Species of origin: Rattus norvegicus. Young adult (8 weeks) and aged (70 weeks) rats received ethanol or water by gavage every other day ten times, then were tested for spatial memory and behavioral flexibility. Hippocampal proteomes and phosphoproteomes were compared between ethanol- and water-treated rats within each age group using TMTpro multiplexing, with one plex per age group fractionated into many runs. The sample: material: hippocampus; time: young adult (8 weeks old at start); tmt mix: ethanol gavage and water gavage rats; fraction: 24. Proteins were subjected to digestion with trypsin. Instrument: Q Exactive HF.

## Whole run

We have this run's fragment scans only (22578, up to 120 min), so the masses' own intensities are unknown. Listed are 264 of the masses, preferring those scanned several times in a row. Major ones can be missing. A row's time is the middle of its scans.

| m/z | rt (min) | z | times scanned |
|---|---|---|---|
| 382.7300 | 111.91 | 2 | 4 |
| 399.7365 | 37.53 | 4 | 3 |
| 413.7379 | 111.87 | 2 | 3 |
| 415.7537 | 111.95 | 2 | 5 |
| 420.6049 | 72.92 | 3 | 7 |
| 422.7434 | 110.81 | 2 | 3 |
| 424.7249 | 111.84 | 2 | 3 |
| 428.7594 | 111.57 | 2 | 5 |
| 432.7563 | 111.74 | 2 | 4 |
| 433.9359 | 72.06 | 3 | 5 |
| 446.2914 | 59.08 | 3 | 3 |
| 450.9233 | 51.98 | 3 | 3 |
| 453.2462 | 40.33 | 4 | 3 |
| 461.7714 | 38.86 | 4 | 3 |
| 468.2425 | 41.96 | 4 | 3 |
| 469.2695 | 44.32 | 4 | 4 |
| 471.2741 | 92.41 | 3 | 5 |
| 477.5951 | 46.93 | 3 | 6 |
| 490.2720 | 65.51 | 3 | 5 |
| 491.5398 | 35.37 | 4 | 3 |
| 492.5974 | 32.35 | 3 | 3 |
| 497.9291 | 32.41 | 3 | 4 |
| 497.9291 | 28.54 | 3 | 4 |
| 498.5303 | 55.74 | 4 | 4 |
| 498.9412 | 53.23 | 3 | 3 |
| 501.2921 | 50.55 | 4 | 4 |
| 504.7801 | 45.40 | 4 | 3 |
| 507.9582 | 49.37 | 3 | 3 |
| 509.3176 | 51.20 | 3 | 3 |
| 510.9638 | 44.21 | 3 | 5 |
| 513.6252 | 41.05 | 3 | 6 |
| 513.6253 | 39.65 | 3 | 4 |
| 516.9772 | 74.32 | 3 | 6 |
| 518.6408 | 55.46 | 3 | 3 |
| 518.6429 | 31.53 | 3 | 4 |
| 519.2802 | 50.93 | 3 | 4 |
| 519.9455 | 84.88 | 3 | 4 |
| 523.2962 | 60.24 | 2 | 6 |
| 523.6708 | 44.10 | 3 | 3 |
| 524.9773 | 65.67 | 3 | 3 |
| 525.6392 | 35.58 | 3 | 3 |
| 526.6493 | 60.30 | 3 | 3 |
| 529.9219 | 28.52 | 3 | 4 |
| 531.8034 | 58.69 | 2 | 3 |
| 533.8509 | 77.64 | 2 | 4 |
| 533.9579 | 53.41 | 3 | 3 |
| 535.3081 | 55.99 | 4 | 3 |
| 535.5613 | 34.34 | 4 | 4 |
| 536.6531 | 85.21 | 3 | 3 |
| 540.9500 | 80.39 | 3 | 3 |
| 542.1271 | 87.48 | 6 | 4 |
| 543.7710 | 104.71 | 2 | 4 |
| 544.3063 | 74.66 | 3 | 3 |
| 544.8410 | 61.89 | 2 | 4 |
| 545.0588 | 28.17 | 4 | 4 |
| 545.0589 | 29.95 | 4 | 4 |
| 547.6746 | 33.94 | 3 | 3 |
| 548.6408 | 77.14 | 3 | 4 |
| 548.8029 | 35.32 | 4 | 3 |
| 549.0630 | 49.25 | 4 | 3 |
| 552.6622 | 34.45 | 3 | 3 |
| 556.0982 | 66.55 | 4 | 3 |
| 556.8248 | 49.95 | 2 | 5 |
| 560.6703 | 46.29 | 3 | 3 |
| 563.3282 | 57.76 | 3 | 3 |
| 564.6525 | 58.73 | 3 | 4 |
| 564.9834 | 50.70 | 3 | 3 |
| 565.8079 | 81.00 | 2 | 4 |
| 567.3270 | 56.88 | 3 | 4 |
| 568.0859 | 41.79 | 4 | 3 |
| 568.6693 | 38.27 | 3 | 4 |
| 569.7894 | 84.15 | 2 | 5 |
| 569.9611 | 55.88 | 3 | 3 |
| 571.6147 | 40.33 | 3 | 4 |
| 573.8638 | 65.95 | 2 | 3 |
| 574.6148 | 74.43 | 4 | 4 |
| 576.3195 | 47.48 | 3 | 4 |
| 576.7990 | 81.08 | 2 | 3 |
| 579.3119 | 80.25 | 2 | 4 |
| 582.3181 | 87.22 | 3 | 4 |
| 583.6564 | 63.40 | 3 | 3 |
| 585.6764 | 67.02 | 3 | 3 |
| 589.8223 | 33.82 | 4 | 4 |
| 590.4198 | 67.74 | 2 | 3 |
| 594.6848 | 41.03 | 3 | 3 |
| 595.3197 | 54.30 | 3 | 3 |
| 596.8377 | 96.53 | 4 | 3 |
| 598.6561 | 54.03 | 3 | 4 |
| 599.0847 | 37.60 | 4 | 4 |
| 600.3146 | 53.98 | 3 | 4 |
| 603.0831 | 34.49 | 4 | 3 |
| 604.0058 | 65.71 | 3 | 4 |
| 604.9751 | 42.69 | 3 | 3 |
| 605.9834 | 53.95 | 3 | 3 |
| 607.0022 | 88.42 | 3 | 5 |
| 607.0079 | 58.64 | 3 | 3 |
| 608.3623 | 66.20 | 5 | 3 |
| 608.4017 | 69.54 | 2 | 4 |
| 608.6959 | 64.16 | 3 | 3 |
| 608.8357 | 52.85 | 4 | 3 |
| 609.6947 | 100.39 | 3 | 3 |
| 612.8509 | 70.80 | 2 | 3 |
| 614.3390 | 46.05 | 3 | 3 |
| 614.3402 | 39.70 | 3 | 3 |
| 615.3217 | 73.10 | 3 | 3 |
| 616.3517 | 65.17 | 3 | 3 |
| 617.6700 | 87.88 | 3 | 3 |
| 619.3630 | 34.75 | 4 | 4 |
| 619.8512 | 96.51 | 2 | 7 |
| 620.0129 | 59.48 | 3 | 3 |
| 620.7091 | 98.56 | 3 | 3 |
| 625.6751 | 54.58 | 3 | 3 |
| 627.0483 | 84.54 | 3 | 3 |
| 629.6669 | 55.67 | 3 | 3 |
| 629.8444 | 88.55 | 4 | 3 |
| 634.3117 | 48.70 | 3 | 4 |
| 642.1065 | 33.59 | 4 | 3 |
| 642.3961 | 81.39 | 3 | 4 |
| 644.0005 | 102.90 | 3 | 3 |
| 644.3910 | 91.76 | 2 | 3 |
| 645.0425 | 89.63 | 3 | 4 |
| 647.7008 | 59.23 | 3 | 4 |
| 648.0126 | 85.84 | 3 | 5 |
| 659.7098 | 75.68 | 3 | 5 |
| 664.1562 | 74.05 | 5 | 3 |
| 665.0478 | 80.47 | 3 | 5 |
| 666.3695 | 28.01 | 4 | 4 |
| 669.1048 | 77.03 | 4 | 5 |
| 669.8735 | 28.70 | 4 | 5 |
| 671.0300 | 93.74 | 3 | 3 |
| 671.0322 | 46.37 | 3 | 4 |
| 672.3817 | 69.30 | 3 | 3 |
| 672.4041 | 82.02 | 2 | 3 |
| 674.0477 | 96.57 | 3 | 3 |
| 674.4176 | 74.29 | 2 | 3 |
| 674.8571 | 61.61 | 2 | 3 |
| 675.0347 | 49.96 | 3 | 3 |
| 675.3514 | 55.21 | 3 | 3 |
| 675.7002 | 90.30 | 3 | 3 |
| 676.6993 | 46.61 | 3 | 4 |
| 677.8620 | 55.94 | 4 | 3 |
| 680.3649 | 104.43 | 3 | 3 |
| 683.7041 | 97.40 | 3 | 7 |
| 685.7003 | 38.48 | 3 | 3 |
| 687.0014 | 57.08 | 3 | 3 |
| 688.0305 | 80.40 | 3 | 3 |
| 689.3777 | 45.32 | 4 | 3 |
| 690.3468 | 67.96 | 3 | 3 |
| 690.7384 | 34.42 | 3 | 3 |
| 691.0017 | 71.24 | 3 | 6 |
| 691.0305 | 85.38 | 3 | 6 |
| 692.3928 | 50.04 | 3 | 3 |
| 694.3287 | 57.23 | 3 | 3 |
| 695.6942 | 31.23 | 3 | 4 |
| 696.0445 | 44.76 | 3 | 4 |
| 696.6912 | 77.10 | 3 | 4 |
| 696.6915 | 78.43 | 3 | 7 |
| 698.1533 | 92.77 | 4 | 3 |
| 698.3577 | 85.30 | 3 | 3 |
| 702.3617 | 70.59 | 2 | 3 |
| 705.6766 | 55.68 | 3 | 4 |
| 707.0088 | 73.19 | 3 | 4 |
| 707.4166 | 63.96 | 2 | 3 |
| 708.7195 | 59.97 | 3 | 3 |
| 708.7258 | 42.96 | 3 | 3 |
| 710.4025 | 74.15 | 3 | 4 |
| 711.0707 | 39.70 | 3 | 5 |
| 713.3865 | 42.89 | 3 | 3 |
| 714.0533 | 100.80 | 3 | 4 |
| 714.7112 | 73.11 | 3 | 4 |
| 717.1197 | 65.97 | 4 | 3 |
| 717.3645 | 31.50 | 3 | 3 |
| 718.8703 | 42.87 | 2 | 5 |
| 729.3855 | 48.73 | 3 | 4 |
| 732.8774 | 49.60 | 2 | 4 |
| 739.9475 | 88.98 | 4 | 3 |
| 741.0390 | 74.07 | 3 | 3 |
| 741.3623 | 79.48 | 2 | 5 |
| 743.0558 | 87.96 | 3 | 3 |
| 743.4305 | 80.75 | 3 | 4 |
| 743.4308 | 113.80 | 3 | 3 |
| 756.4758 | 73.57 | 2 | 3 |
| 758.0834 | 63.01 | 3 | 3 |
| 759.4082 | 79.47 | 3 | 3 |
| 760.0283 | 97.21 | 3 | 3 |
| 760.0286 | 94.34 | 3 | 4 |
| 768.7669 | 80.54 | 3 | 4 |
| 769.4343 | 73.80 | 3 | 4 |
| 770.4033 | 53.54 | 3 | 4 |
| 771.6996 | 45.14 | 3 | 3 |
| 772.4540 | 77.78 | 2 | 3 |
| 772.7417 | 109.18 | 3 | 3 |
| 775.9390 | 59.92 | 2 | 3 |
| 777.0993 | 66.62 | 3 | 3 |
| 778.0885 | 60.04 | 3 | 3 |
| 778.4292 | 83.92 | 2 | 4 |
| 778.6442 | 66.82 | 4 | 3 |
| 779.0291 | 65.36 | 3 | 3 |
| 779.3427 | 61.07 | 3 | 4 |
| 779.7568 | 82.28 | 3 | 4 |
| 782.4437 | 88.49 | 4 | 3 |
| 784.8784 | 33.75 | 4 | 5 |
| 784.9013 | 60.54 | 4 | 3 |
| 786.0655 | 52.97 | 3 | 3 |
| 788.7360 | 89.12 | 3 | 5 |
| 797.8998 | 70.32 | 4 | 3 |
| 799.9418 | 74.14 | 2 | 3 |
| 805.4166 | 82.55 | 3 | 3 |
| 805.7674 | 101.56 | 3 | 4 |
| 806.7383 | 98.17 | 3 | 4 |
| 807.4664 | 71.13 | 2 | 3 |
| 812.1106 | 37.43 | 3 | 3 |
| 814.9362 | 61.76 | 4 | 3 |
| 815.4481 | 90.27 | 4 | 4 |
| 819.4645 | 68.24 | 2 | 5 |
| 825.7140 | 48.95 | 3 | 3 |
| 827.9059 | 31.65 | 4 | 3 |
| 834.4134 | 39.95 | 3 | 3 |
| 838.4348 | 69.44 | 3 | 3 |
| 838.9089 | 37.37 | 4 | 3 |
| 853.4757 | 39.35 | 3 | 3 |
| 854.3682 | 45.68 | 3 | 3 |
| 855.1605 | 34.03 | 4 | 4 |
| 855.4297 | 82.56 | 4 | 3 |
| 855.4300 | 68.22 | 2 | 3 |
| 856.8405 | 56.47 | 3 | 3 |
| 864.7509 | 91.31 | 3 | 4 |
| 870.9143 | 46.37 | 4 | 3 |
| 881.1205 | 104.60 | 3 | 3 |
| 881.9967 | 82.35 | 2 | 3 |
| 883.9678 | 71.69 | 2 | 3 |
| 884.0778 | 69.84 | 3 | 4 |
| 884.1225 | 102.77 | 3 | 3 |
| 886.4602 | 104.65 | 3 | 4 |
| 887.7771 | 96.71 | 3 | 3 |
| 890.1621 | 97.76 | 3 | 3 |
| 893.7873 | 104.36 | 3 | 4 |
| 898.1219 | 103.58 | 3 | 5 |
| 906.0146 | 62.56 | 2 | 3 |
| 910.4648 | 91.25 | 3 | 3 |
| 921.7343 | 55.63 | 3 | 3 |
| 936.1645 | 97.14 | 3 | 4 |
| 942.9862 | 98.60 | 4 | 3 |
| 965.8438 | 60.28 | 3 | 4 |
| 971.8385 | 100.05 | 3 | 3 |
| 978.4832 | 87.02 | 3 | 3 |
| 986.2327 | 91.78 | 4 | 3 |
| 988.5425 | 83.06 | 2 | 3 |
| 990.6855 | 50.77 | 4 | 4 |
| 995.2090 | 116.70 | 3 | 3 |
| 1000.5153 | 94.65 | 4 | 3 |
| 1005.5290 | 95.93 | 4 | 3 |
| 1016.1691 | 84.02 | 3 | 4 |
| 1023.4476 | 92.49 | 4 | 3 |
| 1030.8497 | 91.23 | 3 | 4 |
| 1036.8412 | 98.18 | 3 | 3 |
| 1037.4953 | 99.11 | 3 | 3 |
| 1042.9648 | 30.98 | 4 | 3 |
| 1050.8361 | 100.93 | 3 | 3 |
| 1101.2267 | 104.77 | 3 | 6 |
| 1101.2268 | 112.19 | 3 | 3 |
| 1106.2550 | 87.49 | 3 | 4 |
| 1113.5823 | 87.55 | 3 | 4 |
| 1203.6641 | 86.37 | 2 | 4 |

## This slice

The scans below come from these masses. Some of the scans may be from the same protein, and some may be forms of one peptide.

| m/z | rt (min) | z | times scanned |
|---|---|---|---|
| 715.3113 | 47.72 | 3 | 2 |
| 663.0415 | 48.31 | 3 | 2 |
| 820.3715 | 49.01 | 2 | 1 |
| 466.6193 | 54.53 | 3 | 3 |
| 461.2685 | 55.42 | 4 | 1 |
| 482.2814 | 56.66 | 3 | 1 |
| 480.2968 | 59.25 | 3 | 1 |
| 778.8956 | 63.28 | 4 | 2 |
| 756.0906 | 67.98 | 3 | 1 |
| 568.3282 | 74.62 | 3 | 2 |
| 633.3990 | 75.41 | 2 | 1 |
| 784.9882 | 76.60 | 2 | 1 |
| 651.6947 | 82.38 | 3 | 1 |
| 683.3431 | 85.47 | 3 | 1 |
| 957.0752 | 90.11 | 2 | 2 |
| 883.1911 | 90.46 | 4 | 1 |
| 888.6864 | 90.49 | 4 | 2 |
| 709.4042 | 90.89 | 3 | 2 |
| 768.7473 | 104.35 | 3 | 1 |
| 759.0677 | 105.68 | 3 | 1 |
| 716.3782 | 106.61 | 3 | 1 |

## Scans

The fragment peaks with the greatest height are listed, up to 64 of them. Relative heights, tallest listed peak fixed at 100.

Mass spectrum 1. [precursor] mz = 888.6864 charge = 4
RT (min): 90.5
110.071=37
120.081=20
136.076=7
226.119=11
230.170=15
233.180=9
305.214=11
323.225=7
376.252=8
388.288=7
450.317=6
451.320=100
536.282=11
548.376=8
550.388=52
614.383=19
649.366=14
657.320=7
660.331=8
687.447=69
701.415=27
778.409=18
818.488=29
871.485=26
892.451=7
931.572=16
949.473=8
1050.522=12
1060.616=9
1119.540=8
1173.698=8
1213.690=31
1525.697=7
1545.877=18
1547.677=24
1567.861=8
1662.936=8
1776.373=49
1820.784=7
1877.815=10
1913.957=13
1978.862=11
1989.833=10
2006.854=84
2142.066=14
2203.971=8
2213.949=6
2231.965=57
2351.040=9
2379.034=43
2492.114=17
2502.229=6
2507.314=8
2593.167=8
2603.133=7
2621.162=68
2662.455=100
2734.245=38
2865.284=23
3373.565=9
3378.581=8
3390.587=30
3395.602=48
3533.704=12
Ions assigned: 110.071: imm(H), 120.081: imm(F), 226.119: int. PQ, 305.214: whole tag, 376.252: b1, 451.320: y1, 536.282: b2, 550.388: y2, 649.366: b3, 687.447: y3, 778.409: b4, 818.488: y4, 892.451: b5, 931.572: y5, 949.473: b6, 1050.522: b7, 1060.616: y6, 1119.540: b8-H2O, 1173.698: y7, 1545.877: y10, 1547.677: b11, 1776.373: p++, 1820.784: b13, 1877.815: b14, 1978.862: a15, 1989.833: b15-NH3, 2006.854: b15, 2142.066: y15, 2203.971: a17, 2213.949: b17-H2O, 2231.965: b17, 2351.040: a18, 2379.034: b18, 2492.114: b19, 2502.229: y18, 2593.167: a20, 2603.133: b20-H2O, 2621.162: b20, 2734.245: b21, 2865.284: b22
Sequence: (+304.21)-AC(+57.02)IENGTSC(+57.02)IDIC(+57.02)GEPQFLELMHVK(+304.21) and a sodium ion in place of a proton (+21.982 Da), position not fixed by the fragments
Certainty: fairly high
Close rivals: none in contention

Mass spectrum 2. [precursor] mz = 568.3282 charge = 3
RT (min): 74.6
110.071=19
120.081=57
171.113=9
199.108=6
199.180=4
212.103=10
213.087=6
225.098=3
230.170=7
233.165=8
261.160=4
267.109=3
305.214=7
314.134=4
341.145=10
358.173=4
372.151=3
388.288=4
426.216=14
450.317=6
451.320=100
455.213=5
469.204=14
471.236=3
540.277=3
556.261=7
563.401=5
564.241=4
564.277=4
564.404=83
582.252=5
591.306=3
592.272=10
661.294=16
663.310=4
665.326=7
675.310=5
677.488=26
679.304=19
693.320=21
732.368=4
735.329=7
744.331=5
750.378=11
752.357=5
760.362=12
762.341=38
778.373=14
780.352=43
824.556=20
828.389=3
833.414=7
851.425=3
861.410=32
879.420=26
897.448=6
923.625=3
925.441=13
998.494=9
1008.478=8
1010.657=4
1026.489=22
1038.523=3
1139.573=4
Ions assigned: 110.071: imm(H), 120.081: imm(F), 171.113: a2, 199.108: b2, 213.087: int. PD, 225.098: int. HS, 233.165: int. FL-CO, 261.160: int. FL, 267.109: int. EH, 305.214: whole tag, 314.134: b3, 451.320: y1, 455.213: int. PDLE, 471.236: int. HSVF, 556.261: b5, 564.404: y2, 592.272: int. PDLEH, 665.326: a6, 675.310: b6-H2O, 677.488: y3, 679.304: int. PDLEHS, 693.320: b6, 752.357: a7, 762.341: b7-H2O, 780.352: b7, 824.556: y4, 851.425: a8, 861.410: b8-H2O, 879.420: b8, 923.625: y5, 998.494: a9, 1008.478: b9-H2O, 1010.657: y6, 1026.489: b9, 1139.573: b10
Sequence: TPDLEHSVFLLK(+304.21)
Certainty: high
Close rivals: none in contention

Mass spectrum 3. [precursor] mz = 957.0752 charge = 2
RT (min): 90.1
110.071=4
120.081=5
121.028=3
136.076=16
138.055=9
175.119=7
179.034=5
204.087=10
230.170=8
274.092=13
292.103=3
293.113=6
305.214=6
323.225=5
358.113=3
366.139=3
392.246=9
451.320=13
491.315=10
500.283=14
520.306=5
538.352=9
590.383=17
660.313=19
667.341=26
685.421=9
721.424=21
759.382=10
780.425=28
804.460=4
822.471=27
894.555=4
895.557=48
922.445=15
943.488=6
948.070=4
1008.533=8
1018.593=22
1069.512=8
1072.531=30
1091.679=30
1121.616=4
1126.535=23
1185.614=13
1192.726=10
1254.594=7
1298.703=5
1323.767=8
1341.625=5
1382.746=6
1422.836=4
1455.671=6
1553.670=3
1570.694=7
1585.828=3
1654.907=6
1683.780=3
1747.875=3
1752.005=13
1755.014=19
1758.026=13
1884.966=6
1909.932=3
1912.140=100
Ions assigned: 120.081: imm(F), 305.214: whole tag, 392.246: b1, 451.320: y1, 491.315: b2, 538.352: y2, 590.383: b3, 685.421: y3, 721.424: b4, 804.460: b5-H2O, 822.471: b5, 895.557: y5, 948.070: p-H2O++, 1018.593: b7, 1091.679: y7, 1192.726: y8, 1323.767: y9, 1422.836: y10
Sequence: (+304.21)-SVVMTPVPLFSK(+304.21)
Certainty: high
Close rivals: none in contention

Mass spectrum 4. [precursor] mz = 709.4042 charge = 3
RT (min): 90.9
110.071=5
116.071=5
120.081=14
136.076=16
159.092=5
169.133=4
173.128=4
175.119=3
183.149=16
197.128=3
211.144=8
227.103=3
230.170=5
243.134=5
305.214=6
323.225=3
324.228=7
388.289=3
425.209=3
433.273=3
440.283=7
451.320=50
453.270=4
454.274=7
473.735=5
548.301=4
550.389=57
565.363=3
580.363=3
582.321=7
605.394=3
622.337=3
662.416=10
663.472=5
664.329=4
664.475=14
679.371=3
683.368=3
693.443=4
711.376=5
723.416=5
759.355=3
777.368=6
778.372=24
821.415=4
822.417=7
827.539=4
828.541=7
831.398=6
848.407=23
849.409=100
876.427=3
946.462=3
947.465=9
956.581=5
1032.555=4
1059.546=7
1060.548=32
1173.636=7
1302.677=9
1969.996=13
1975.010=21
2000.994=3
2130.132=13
Ions assigned: 136.076: imm(Y), 305.214: whole tag, 324.228: int. PIL, 433.273: b1, 451.320: y1, 453.270: int. PILE, 548.301: b2, 550.389: y2, 663.472: y3, 759.355: b5-H2O, 777.368: b5, 848.407: b6
Sequence: (+304.21)-QDDGGAPILEYIVK(+304.21)
Certainty: high
Close rivals: none in contention

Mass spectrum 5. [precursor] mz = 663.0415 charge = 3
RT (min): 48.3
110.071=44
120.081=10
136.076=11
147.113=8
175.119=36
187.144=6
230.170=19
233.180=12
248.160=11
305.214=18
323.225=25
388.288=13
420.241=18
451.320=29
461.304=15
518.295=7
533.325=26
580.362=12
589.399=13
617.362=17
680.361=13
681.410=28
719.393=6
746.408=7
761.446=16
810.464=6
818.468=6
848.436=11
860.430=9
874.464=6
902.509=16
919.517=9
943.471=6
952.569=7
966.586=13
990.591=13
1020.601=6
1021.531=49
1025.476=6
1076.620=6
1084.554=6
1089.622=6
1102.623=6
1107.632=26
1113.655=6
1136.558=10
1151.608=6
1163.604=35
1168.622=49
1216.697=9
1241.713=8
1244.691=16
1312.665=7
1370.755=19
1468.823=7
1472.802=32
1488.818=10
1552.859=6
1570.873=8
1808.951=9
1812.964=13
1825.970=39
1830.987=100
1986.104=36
Ions assigned: 120.081: imm(F), 175.119: y1, 305.214: whole tag, 518.295: y4, 617.362: y5, 746.408: y6, 874.464: y7, 966.586: b3, 1021.531: y8, 1113.655: b4, 1136.558: y9, 1241.713: b5, 1370.755: b6, 1552.859: b8-H2O, 1570.873: b8
Sequence: (+304.21)-NK(+304.21)DFQEVTLER
Certainty: high
Close rivals: none in contention

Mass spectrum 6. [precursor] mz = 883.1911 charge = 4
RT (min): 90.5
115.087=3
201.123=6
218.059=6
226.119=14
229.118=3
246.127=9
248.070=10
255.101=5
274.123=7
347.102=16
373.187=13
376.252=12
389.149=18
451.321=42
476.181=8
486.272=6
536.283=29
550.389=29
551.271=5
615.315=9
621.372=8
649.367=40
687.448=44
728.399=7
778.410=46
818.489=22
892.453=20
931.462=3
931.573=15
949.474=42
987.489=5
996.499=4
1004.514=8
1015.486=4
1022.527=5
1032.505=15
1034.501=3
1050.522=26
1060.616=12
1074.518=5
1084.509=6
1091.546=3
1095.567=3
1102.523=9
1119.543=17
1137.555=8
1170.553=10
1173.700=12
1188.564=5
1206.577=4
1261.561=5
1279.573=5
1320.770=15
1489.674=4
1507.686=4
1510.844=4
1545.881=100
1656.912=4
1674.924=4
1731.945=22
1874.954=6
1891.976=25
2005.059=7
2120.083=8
Compared with scan 1, this peptide measures about 21.98 Da lighter. Shared peaks include that scan's y1, y2, y3, y4, y5, y6, y7 and y10. Moved by the same mass: scan 1's y15 to 2120.083.
Ions assigned: 201.123: int. ID-CO, 218.059: int. C(+57.02)G, 226.119: int. PQ, 229.118: int. ID, 246.127: int. C(+57.02)I-CO, 248.070: int. SC(+57.02), 274.123: int. C(+57.02)I, 347.102: int. C(+57.02)GE, 373.187: int. PQF, 376.252: b1, 389.149: int. C(+57.02)ID, 451.321: y1, 476.181: int. SC(+57.02)ID, 486.272: int. PQFL, 536.283: b2, 550.389: y2, 615.315: int. PQFLE, 621.372: a3, 649.367: b3, 687.448: y3, 728.399: int. PQFLEL, 778.410: b4, 818.489: y4, 892.453: b5, 931.462: b6-H2O, 931.573: y5, 949.474: b6, 1022.527: a7, 1032.505: b7-H2O, 1050.522: b7, 1060.616: y6, 1119.543: b8-H2O, 1137.555: b8, 1173.700: y7, 1279.573: b9-H2O, 1320.770: y8, 1507.686: b11-H2O, 1545.881: y10, 1656.912: y11-H2O, 1674.924: y11, 1731.945: y12, 1874.954: y13-NH3, 1891.976: y13, 2005.059: y14, 2120.083: y15
Sequence: (+304.21)-AC(+57.02)IENGTSC(+57.02)IDIC(+57.02)GEPQFLELMHVK(+304.21)
Certainty: high
Close rivals: none in contention

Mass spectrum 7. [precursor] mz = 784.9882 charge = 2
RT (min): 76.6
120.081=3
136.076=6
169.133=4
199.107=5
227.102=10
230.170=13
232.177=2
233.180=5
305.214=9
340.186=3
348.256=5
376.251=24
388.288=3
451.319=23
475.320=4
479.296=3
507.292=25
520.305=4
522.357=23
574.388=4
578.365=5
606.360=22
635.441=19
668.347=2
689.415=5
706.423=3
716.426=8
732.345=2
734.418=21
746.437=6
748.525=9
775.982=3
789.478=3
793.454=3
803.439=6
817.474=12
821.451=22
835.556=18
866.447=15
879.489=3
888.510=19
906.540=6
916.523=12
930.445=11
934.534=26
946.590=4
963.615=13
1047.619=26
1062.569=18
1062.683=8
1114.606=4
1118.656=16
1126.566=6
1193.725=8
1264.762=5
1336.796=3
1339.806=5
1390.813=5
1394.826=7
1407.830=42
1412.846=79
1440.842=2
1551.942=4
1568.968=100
Ions assigned: 305.214: whole tag, 348.256: a1, 376.251: b1, 451.319: y1, 479.296: a2, 507.292: b2, 522.357: y2, 578.365: a3, 606.360: b3, 635.441: y3, 706.423: a4, 734.418: b4, 748.525: y4, 775.982: p-H2O++, 793.454: a5, 803.439: b5-H2O, 821.451: b5, 835.556: y5, 906.540: a6, 916.523: b6-H2O, 934.534: b6, 946.590: y6-NH3, 963.615: y6, 1047.619: b7, 1062.683: y7, 1118.656: b8, 1193.725: y8, 1568.968: p
Sequence: (+304.21)-AMVQSLLAK(+304.21)
Certainty: high
Close rivals: none in contention

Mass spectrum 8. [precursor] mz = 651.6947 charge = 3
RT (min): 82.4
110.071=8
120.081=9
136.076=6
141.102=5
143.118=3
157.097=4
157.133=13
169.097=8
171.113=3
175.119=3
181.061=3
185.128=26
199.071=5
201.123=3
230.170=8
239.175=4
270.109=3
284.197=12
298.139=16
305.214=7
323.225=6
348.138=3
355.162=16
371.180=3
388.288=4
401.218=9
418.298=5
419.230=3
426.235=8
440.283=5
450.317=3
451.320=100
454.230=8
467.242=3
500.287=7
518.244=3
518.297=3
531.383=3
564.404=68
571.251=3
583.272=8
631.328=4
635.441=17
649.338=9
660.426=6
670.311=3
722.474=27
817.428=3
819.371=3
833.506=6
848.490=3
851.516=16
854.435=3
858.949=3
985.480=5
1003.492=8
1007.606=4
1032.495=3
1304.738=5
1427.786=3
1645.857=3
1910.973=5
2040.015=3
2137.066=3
Ions assigned: 120.081: imm(F), 141.102: int. PA-CO, 143.118: int. AV-CO, 157.097: int. GV, 157.133: a2, 169.097: int. PA, 171.113: int. AV, 185.128: b2, 284.197: b3, 298.139: int. PAE, 305.214: whole tag, 355.162: int. PAEG, 451.320: y1, 454.230: int. PAEGV, 564.404: y2, 583.272: int. PAEGVE, 631.328: b6-H2O, 635.441: y3, 649.338: b6, 722.474: y4, 817.428: b8, 833.506: y5-H2O, 851.516: y5, 985.480: b10-H2O, 1003.492: b10, 1007.606: y7, 1304.738: y10
Sequence: IAVMSFPAEGVESAIK(+304.21)
Certainty: high
Close rivals: none in contention

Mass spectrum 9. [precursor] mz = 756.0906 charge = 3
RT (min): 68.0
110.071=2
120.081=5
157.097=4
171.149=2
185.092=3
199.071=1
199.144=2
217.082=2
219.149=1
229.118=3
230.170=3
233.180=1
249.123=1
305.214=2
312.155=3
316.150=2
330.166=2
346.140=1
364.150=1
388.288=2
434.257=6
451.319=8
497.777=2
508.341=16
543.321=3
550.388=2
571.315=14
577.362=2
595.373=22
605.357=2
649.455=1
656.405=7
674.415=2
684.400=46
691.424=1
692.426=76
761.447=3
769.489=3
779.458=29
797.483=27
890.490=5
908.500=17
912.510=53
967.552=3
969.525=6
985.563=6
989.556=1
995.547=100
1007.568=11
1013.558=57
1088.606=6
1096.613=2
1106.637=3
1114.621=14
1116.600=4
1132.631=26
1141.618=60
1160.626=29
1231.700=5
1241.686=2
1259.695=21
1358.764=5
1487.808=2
Ions assigned: 110.071: imm(H), 120.081: imm(F), 157.097: int. SP-CO, 171.149: int. VV-CO, 185.092: int. SP, 199.071: int. DT-H2O, 199.144: int. VV, 217.082: int. DT, 229.118: int. ID, 249.123: int. TF, 305.214: whole tag, 312.155: int. IDT-H2O, 316.150: int. VES, 330.166: int. IDT, 346.140: int. DTF-H2O, 364.150: int. DTF, 434.257: b1, 451.319: y1, 508.341: y2, 543.321: a2, 571.315: b2, 577.362: y3-H2O, 595.373: y3, 656.405: a3, 674.415: y4-H2O, 684.400: b3, 692.426: y4, 761.447: y5-H2O, 769.489: a4, 779.458: y5, 797.483: b4, 890.490: y6-H2O, 908.500: y6, 912.510: b5, 985.563: a6, 989.556: y7-H2O, 995.547: b6-H2O, 1007.568: y7, 1013.558: b6, 1106.637: y8, 1132.631: a7, 1160.626: b7, 1231.700: a8, 1241.686: b8-H2O, 1259.695: b8, 1358.764: b9, 1487.808: b10
Sequence: (+304.21)-EHIIDTFVVESPSGK(+304.21)
Certainty: high
Close rivals: none in contention

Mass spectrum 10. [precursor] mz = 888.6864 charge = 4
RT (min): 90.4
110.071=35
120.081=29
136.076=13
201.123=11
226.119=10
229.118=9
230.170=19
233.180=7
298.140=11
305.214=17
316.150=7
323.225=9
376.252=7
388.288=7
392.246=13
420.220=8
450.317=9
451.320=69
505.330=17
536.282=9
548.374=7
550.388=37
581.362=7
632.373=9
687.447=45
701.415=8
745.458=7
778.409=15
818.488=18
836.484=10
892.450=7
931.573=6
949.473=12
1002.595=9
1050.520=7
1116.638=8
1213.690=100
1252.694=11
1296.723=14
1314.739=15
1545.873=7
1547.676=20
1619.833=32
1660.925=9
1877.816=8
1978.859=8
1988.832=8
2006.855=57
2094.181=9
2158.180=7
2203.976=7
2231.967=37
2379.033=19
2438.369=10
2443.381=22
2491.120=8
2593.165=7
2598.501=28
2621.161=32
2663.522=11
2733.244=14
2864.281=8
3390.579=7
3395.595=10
The same precursor as scan 1 and at about the same time. The peaks in common include scan 1's b18, b20, y1, y2, y3, y4, y5 and y10.
Ions assigned: 110.071: imm(H), 120.081: imm(F), 226.119: int. PQ, 305.214: whole tag, 376.252: b1, 451.320: y1, 536.282: b2, 550.388: y2, 687.447: y3, 778.409: b4, 818.488: y4, 892.450: b5, 931.573: y5, 949.473: b6, 1050.520: b7, 1545.873: y10, 1547.676: b11, 1877.816: b14, 1978.859: a15, 1988.832: b15-H2O, 2006.855: b15, 2203.976: a17, 2231.967: b17, 2379.033: b18, 2593.165: a20, 2621.161: b20
Sequence: (+304.21)-AC(+57.02)IENGTSC(+57.02)IDIC(+57.02)GEPQFLELMHVK(+304.21) plus a sodium ion in place of a proton (+21.982 Da), site not determined
Certainty: fairly high
Close rivals: none in contention

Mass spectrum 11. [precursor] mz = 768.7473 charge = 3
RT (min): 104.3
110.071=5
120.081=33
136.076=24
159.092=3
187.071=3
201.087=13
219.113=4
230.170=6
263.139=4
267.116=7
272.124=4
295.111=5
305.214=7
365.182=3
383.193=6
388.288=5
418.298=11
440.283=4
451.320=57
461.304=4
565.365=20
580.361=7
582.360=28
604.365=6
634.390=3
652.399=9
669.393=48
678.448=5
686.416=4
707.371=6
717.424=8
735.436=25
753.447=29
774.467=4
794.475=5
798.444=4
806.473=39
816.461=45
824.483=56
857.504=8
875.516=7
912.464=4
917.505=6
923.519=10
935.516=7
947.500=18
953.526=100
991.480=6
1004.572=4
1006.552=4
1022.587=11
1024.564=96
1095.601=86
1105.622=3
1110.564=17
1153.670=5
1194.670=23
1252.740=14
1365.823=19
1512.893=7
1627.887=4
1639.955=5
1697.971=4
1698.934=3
Ions assigned: 120.081: imm(F), 136.076: imm(Y), 201.087: int. AE, 263.139: int. VY, 267.116: int. YM-CO, 272.124: int. AEA, 295.111: int. YM, 305.214: whole tag, 418.298: b1, 451.320: y1, 565.365: b2, 582.360: y2, 634.390: b3-H2O, 652.399: b3, 669.393: y3, 735.436: b4-H2O, 753.447: b4, 798.444: y4-H2O, 806.473: b5-H2O, 816.461: y4, 824.483: b5, 935.516: b6-H2O, 947.500: y5, 953.526: b6, 1006.552: b7-H2O, 1024.564: b7, 1095.601: b8, 1110.564: y6, 1194.670: b9
Sequence: (+304.21)-LFSTAEAAVYMFSMK(+304.21)
Certainty: high
Close rivals: none in contention

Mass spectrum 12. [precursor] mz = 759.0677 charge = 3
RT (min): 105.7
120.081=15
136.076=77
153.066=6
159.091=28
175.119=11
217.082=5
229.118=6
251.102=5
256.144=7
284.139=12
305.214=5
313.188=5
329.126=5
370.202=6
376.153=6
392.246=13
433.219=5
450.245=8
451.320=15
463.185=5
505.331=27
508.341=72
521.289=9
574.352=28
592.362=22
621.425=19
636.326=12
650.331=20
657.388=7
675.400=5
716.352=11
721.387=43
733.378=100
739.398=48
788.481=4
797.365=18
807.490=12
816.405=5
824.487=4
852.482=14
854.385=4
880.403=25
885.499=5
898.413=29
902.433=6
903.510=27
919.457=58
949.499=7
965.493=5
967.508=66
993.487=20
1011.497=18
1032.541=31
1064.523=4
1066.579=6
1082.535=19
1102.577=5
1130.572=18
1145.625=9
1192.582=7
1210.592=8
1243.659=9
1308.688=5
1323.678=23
Ions assigned: 120.081: imm(F), 136.076: imm(Y), 159.091: imm(W), 175.119: y1, 229.118: int. ID, 256.144: int. WP-CO, 284.139: int. WP, 305.214: whole tag, 376.153: int. M(+15.99)ID, 392.246: b1, 433.219: y3-NH3, 450.245: y3, 463.185: int. SM(+15.99)ID, 505.331: b2, 574.352: b3-H2O, 592.362: b3, 636.326: y4, 675.400: b4-CH4SO, 716.352: y5-NH3, 721.387: b4-H2O, 733.378: y5, 739.398: b4, 788.481: b5-CH4SO, 824.487: a5, 852.482: b5, 902.433: y6-NH3, 903.510: b6-CH4SO, 919.457: y6, 949.499: b6-H2O, 967.508: b6, 1032.541: y7, 1066.579: b7-CH4SO, 1102.577: a7, 1130.572: b7, 1145.625: y8, 1243.659: b8, 1308.688: y9
Sequence: (+304.21)-SLSM(+15.99)IDYLIWPWFQR
Certainty: high
Close rivals: none in contention

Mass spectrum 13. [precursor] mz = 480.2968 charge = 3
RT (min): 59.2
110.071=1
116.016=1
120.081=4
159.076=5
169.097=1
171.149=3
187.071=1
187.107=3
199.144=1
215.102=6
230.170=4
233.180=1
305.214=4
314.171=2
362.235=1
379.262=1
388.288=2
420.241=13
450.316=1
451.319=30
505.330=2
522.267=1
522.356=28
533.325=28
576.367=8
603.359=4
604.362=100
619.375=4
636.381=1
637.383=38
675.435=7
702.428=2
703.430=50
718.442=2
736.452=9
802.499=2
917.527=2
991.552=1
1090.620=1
Ions assigned: 159.076: int. DA-CO, 171.149: int. VV-CO, 187.071: int. DA, 187.107: int. VD-CO, 199.144: int. VV, 215.102: int. VD, 305.214: whole tag, 314.171: int. VVD, 420.241: b1, 451.319: y1, 505.330: a2, 522.356: y2, 533.325: b2, 576.367: a3, 604.362: b3, 619.375: y3-H2O, 637.383: y3, 675.435: a4, 703.430: b4, 718.442: y4-H2O, 736.452: y4, 802.499: b5, 917.527: b6
Sequence: (+304.21)-DLAVVDAK(+304.21)
Certainty: high
Close rivals: none in contention

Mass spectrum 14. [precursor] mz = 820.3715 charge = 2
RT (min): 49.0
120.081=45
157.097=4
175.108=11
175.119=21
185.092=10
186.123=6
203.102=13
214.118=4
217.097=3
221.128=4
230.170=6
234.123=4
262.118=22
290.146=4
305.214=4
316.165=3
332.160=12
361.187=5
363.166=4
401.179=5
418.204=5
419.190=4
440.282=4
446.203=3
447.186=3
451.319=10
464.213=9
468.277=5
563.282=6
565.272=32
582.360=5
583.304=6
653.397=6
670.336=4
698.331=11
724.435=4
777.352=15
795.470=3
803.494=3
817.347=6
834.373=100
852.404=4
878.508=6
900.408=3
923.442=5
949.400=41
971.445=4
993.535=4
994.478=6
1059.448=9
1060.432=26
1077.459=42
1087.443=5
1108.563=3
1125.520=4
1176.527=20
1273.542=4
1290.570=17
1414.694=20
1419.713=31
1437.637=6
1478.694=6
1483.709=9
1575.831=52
Ions assigned: no ion series assigned
Sequence: unidentified

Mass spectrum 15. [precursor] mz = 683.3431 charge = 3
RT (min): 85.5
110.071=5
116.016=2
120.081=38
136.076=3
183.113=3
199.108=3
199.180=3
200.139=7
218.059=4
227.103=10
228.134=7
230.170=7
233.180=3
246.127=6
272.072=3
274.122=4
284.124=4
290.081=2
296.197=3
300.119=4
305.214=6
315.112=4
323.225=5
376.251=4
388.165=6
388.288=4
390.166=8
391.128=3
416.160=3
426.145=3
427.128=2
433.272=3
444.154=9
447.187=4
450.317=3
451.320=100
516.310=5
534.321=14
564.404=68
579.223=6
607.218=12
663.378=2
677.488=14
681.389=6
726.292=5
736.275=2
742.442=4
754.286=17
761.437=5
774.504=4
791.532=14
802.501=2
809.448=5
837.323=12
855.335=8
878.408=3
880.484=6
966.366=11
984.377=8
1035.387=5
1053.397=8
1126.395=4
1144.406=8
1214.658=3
Ions assigned: 120.081: imm(F), 136.076: imm(Y), 199.108: int. PE-CO, 200.139: int. LN-CO, 218.059: b2, 227.103: int. PE, 228.134: int. LN, 246.127: int. C(+57.02)L-CO, 272.072: int. EC(+57.02)-H2O, 274.122: int. C(+57.02)L, 284.124: int. GPE, 290.081: int. EC(+57.02), 305.214: whole tag, 315.112: b3, 388.165: int. C(+57.02)LN, 390.166: int. PEY, 391.128: int. TEC(+57.02), 416.160: a4, 426.145: b4-H2O, 444.154: b4, 447.187: int. GPEY, 451.320: y1, 564.404: y2, 579.223: a5, 607.218: b5, 677.488: y3, 726.292: a6, 736.275: b6-H2O, 754.286: b6, 774.504: y4-NH3, 791.532: y4, 837.323: b7-H2O, 855.335: b7, 966.366: b8-H2O, 984.377: b8, 1126.395: b9-H2O, 1144.406: b9
Sequence: C(+57.02)GPEYFTEC(+57.02)LNLIK(+304.21)
Certainty: high
Close rivals: none in contention

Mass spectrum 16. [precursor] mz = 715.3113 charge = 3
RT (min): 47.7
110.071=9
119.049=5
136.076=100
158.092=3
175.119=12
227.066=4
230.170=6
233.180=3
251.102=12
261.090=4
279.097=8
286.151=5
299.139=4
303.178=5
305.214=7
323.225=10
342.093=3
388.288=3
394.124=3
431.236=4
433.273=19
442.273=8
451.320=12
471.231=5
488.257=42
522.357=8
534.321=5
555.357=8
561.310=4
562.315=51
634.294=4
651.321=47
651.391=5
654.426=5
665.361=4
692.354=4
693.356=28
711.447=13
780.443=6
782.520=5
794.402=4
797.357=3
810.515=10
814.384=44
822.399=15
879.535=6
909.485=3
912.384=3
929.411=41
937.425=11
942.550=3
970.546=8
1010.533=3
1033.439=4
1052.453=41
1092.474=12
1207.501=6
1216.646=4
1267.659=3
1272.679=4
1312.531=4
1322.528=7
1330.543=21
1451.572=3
Ions assigned: 136.076: imm(Y), 158.092: y1-NH3, 175.119: y1, 251.102: int. DY-CO, 261.090: int. EM, 279.097: int. DY, 286.151: y2-NH3, 303.178: y2, 305.214: whole tag, 394.124: int. DDY, 431.236: y3, 433.273: b1, 471.231: y4-NH3, 488.257: y4, 534.321: a2, 562.315: b2, 634.294: y5-NH3, 651.321: y5, 665.361: a3, 693.356: b3, 794.402: a4, 797.357: y6-NH3, 814.384: y6, 822.399: b4, 912.384: y7-NH3, 929.411: y7, 937.425: b5, 1052.453: b6, 1092.474: y8, 1207.501: y9, 1312.531: b8-H2O, 1322.528: y10, 1330.543: b8, 1451.572: y11
Sequence: (+304.21)-QEMEDDYDYYGQQR
Certainty: high
Close rivals: none in contention
Apparently also in the isolation window: (+304.21)-HLVGVC(+57.02)YTEEEAK(+304.21) [z=3] - 451.320: y1, 522.357: y2, 555.357: b2, 654.426: b3, 711.447: b4, 780.443: y4, 810.515: b5, 909.485: y5, 970.546: b6, 1010.533: y6

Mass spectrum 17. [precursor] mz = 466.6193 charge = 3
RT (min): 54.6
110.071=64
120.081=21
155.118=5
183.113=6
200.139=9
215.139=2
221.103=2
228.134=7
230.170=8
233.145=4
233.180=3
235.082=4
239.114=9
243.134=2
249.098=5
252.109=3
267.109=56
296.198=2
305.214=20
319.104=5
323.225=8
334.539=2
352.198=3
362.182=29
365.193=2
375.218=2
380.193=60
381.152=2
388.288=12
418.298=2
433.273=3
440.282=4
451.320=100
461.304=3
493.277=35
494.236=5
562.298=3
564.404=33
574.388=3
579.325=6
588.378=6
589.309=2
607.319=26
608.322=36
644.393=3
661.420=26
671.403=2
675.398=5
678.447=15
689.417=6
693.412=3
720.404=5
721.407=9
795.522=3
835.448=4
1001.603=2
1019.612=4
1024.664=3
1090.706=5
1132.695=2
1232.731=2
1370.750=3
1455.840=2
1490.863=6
Ions assigned: 110.071: imm(H), 200.139: int. IN-CO, 215.139: int. EI-CO, 228.134: int. IN, 239.114: a2, 243.134: int. EI, 249.098: b2-H2O, 267.109: b2, 305.214: whole tag, 352.198: a3, 362.182: b3-H2O, 380.193: b3, 451.320: y1, 493.277: b4, 564.404: y2, 579.325: a5, 589.309: b5-H2O, 607.319: b5, 661.420: y3-NH3, 678.447: y3, 720.404: b6
Sequence: HEIININLK(+304.21)
Certainty: high
Close rivals: none in contention

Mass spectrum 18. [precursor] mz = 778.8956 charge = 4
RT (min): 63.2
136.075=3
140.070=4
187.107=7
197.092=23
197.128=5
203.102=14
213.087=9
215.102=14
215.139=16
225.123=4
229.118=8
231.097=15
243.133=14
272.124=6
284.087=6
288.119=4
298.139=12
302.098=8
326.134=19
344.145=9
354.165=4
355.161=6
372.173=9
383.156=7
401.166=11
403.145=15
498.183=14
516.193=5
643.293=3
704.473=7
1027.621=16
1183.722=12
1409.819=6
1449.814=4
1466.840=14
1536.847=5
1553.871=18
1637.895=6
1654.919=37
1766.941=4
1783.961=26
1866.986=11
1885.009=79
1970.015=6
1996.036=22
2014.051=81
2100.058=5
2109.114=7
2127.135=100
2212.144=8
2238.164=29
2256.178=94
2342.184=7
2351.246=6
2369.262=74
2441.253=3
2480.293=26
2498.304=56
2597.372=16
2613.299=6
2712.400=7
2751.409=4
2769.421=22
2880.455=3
Ions assigned: 187.107: a2, 197.092: b2-H2O, 203.102: int. TE-CO, 213.087: int. TE-H2O, 215.102: b2, 215.139: int. EL-CO, 225.123: int. EL-H2O, 229.118: int. VE, 231.097: int. TE, 243.133: int. EL, 272.124: int. GDV, 284.087: int. EGD-H2O, 288.119: int. TEG, 302.098: int. EGD, 326.134: b3-H2O, 344.145: b3, 383.156: b4-H2O, 401.166: b4, 403.145: int. TEGD, 498.183: b5-H2O, 516.193: b5, 704.473: y3, 1027.621: y6, 1183.722: y7, 1409.819: y9, 1449.814: y10-NH3, 1466.840: y10, 1536.847: y11-NH3, 1553.871: y11, 1637.895: y12-NH3, 1654.919: y12, 1766.941: y13-NH3, 1783.961: y13, 1866.986: y14-H2O, 1885.009: y14, 1996.036: y15-H2O, 2014.051: y15, 2109.114: y16-H2O, 2127.135: y16, 2238.164: y17-H2O, 2256.178: y17, 2351.246: y18-H2O, 2369.262: y18, 2480.293: y19-H2O, 2498.304: y19, 2597.372: y20, 2712.400: y21, 2751.409: y22-H2O, 2769.421: y22, 2880.455: y23-H2O
Sequence: (+42.01)-ATEGDVELELETETSGPERPPEK(+304.21)PR
Certainty: high
Close rivals: none in contention

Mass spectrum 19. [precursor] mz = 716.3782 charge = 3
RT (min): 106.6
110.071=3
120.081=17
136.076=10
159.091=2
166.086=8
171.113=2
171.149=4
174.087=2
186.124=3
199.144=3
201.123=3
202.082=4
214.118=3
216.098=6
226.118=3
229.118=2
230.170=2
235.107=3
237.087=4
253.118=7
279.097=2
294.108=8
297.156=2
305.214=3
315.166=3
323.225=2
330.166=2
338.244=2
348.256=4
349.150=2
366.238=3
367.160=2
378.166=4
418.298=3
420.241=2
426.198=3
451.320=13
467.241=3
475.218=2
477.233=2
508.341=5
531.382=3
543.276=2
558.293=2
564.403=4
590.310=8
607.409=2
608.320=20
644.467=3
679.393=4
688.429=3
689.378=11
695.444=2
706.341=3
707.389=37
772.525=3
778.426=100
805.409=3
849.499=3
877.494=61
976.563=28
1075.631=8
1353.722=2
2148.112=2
Ions assigned: 120.081: imm(F), 136.076: imm(Y), 166.086: y1, 171.113: int. VA, 171.149: int. VV-CO, 174.087: int. NS-CO, 186.124: int. NV-CO, 199.144: int. VV, 201.123: int. TV, 202.082: int. NS, 214.118: int. NV, 216.098: int. TN, 229.118: int. DI, 235.107: y2-H2O, 253.118: y2, 279.097: int. YD, 297.156: int. TNV-H2O, 305.214: whole tag, 315.166: int. TNV, 330.166: int. DIT, 349.150: y3-H2O, 367.160: y3, 378.166: int. VYD, 420.241: b1, 477.233: int. VVYD, 590.310: b3-H2O, 608.320: b3, 679.393: a4, 689.378: b4-H2O, 707.389: b4, 778.426: b5, 849.499: a6, 877.494: b6, 976.563: b7, 1075.631: b8, 1353.722: b10
Sequence: (+304.21)-DSTVAVVVYDITNVNSF
Certainty: high
Close rivals: none in contention

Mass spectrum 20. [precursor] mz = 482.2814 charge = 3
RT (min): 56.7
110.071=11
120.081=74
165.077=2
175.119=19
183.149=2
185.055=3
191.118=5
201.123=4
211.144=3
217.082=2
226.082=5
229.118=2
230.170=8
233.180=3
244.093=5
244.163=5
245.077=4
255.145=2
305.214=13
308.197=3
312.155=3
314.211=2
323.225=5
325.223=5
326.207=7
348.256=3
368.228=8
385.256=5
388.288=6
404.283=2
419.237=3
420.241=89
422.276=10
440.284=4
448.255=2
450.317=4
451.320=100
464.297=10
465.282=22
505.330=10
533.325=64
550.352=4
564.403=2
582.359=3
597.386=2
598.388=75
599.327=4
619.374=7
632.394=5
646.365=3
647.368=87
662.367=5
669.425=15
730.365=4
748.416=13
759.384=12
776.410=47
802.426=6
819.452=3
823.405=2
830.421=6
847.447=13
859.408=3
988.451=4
Ions assigned: 120.081: imm(F), 226.082: int. NE-H2O, 244.093: int. NE, 305.214: whole tag, 420.241: b1, 451.320: y1, 505.330: a2, 533.325: b2, 598.388: y2, 619.374: a3, 647.368: b3, 669.425: y3, 748.416: a4, 759.384: b4-NH3, 776.410: b4, 819.452: a5, 830.421: b5-NH3, 847.447: b5
Sequence: (+304.21)-DINEAFK(+304.21)
Certainty: high
Close rivals: none in contention

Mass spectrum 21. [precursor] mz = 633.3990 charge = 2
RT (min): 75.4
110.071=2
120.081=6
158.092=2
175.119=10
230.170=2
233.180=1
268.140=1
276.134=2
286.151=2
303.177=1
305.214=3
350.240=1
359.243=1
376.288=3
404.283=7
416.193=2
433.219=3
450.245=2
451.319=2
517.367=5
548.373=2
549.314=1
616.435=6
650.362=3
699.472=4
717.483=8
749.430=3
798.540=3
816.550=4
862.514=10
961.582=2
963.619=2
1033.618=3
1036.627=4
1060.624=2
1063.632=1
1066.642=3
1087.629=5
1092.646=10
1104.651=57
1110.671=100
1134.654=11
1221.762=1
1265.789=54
Ions assigned: 120.081: imm(F), 158.092: y1-NH3, 175.119: y1, 286.151: y2-NH3, 303.177: y2, 305.214: whole tag, 376.288: a1, 404.283: b1, 433.219: y3-NH3, 450.245: y3, 517.367: b2, 549.314: y4, 616.435: b3, 650.362: y5, 699.472: b4-H2O, 717.483: b4, 749.430: y6, 798.540: b5-H2O, 816.550: b5, 862.514: y7, 963.619: b6, 1265.789: p
Sequence: (+304.21)-VLVTVFQR
Certainty: high
Close rivals: none in contention

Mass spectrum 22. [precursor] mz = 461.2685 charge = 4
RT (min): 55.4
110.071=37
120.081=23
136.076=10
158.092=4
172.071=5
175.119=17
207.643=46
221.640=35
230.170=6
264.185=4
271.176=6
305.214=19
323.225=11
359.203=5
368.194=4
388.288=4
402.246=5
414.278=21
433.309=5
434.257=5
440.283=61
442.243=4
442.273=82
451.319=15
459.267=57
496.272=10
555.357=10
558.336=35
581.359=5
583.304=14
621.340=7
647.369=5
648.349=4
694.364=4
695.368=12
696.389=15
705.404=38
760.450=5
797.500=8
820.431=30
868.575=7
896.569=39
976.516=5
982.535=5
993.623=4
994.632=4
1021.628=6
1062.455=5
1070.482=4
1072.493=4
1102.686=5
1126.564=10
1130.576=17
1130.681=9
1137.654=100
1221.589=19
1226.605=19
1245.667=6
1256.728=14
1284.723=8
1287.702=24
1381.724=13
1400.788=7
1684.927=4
Ions assigned: no ion series assigned
Sequence: no reliable match

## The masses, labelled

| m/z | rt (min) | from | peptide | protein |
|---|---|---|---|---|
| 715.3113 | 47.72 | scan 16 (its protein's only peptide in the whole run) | (+304.21)-QEMEDDYDYYGQQR | Zbtb20 (rests on one peptide) |
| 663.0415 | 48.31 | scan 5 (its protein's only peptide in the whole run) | (+304.21)-NK(+304.21)DFQEVTLER | Ciao3 (rests on one peptide) |
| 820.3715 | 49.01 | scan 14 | unassigned | - |
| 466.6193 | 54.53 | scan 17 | HEIININLK(+304.21) | Gsto1 (or a close relative) |
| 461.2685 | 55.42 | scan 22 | unassigned | - |
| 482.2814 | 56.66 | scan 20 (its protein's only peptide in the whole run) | (+304.21)-DINEAFK(+304.21) | Tcf4 (or a close relative) (rests on one peptide) |
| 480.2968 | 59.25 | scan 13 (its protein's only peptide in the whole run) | (+304.21)-DLAVVDAK(+304.21) | Exoc1 (rests on one peptide) |
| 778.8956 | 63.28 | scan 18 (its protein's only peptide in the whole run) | (+42.01)-ATEGDVELELETETSGPERPPEK(+304.21)PR | Hypk (rests on one peptide) |
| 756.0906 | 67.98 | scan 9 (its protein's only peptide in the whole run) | (+304.21)-EHIIDTFVVESPSGK(+304.21) | Nmt2 (rests on one peptide) |
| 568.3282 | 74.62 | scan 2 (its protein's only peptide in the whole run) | TPDLEHSVFLLK(+304.21) | Apool (rests on one peptide) |
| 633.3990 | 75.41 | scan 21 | (+304.21)-VLVTVFQR | Elp1 |
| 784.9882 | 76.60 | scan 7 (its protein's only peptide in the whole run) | (+304.21)-AMVQSLLAK(+304.21) | Adprs (rests on one peptide) |
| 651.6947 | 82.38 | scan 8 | IAVMSFPAEGVESAIK(+304.21) | Gak |
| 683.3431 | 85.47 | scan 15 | C(+57.02)GPEYFTEC(+57.02)LNLIK(+304.21) | Elp1 |
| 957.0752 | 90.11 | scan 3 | (+304.21)-SVVMTPVPLFSK(+304.21) | Gak |
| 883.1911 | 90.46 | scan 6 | (+304.21)-AC(+57.02)IENGTSC(+57.02)IDIC(+57.02)GEPQFLELMHVK(+304.21) | Sccpdh |
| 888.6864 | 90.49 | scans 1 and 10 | (+304.21)-AC(+57.02)IENGTSC(+57.02)IDIC(+57.02)GEPQFLELMHVK(+304.21) + a sodium ion in place of a proton (+21.982 Da) (site open) | Sccpdh |
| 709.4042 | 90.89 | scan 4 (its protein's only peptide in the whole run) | (+304.21)-QDDGGAPILEYIVK(+304.21) | Ncam2 (rests on one peptide) |
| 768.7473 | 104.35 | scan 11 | (+304.21)-LFSTAEAAVYMFSMK(+304.21) | Gak |
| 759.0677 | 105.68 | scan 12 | (+304.21)-SLSM(+15.99)IDYLIWPWFQR | Gsto1 |
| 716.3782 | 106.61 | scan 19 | (+304.21)-DSTVAVVVYDITNVNSF | Rab6a |

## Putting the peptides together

- Scans 3, 8 and 11: 3 peptides of Cyclin-G-associated kinase (Gak, P97874). These scans cover residues 415-430, 526-540 and 577-588 of its 1305 residues.
- Scans 12 and 17: 2 peptides of Glutathione S-transferase omega-1 (Gsto1, Q9Z339). These scans cover residues 49-57 and 169-183 of its 241 residues. 1 of the peptides could also come from a close relative.
- Scans 15 and 21: 2 peptides of Elongator complex protein 1 (Elp1, Q8VHU4). These scans cover residues 399-406 and 952-965 of its 1331 residues.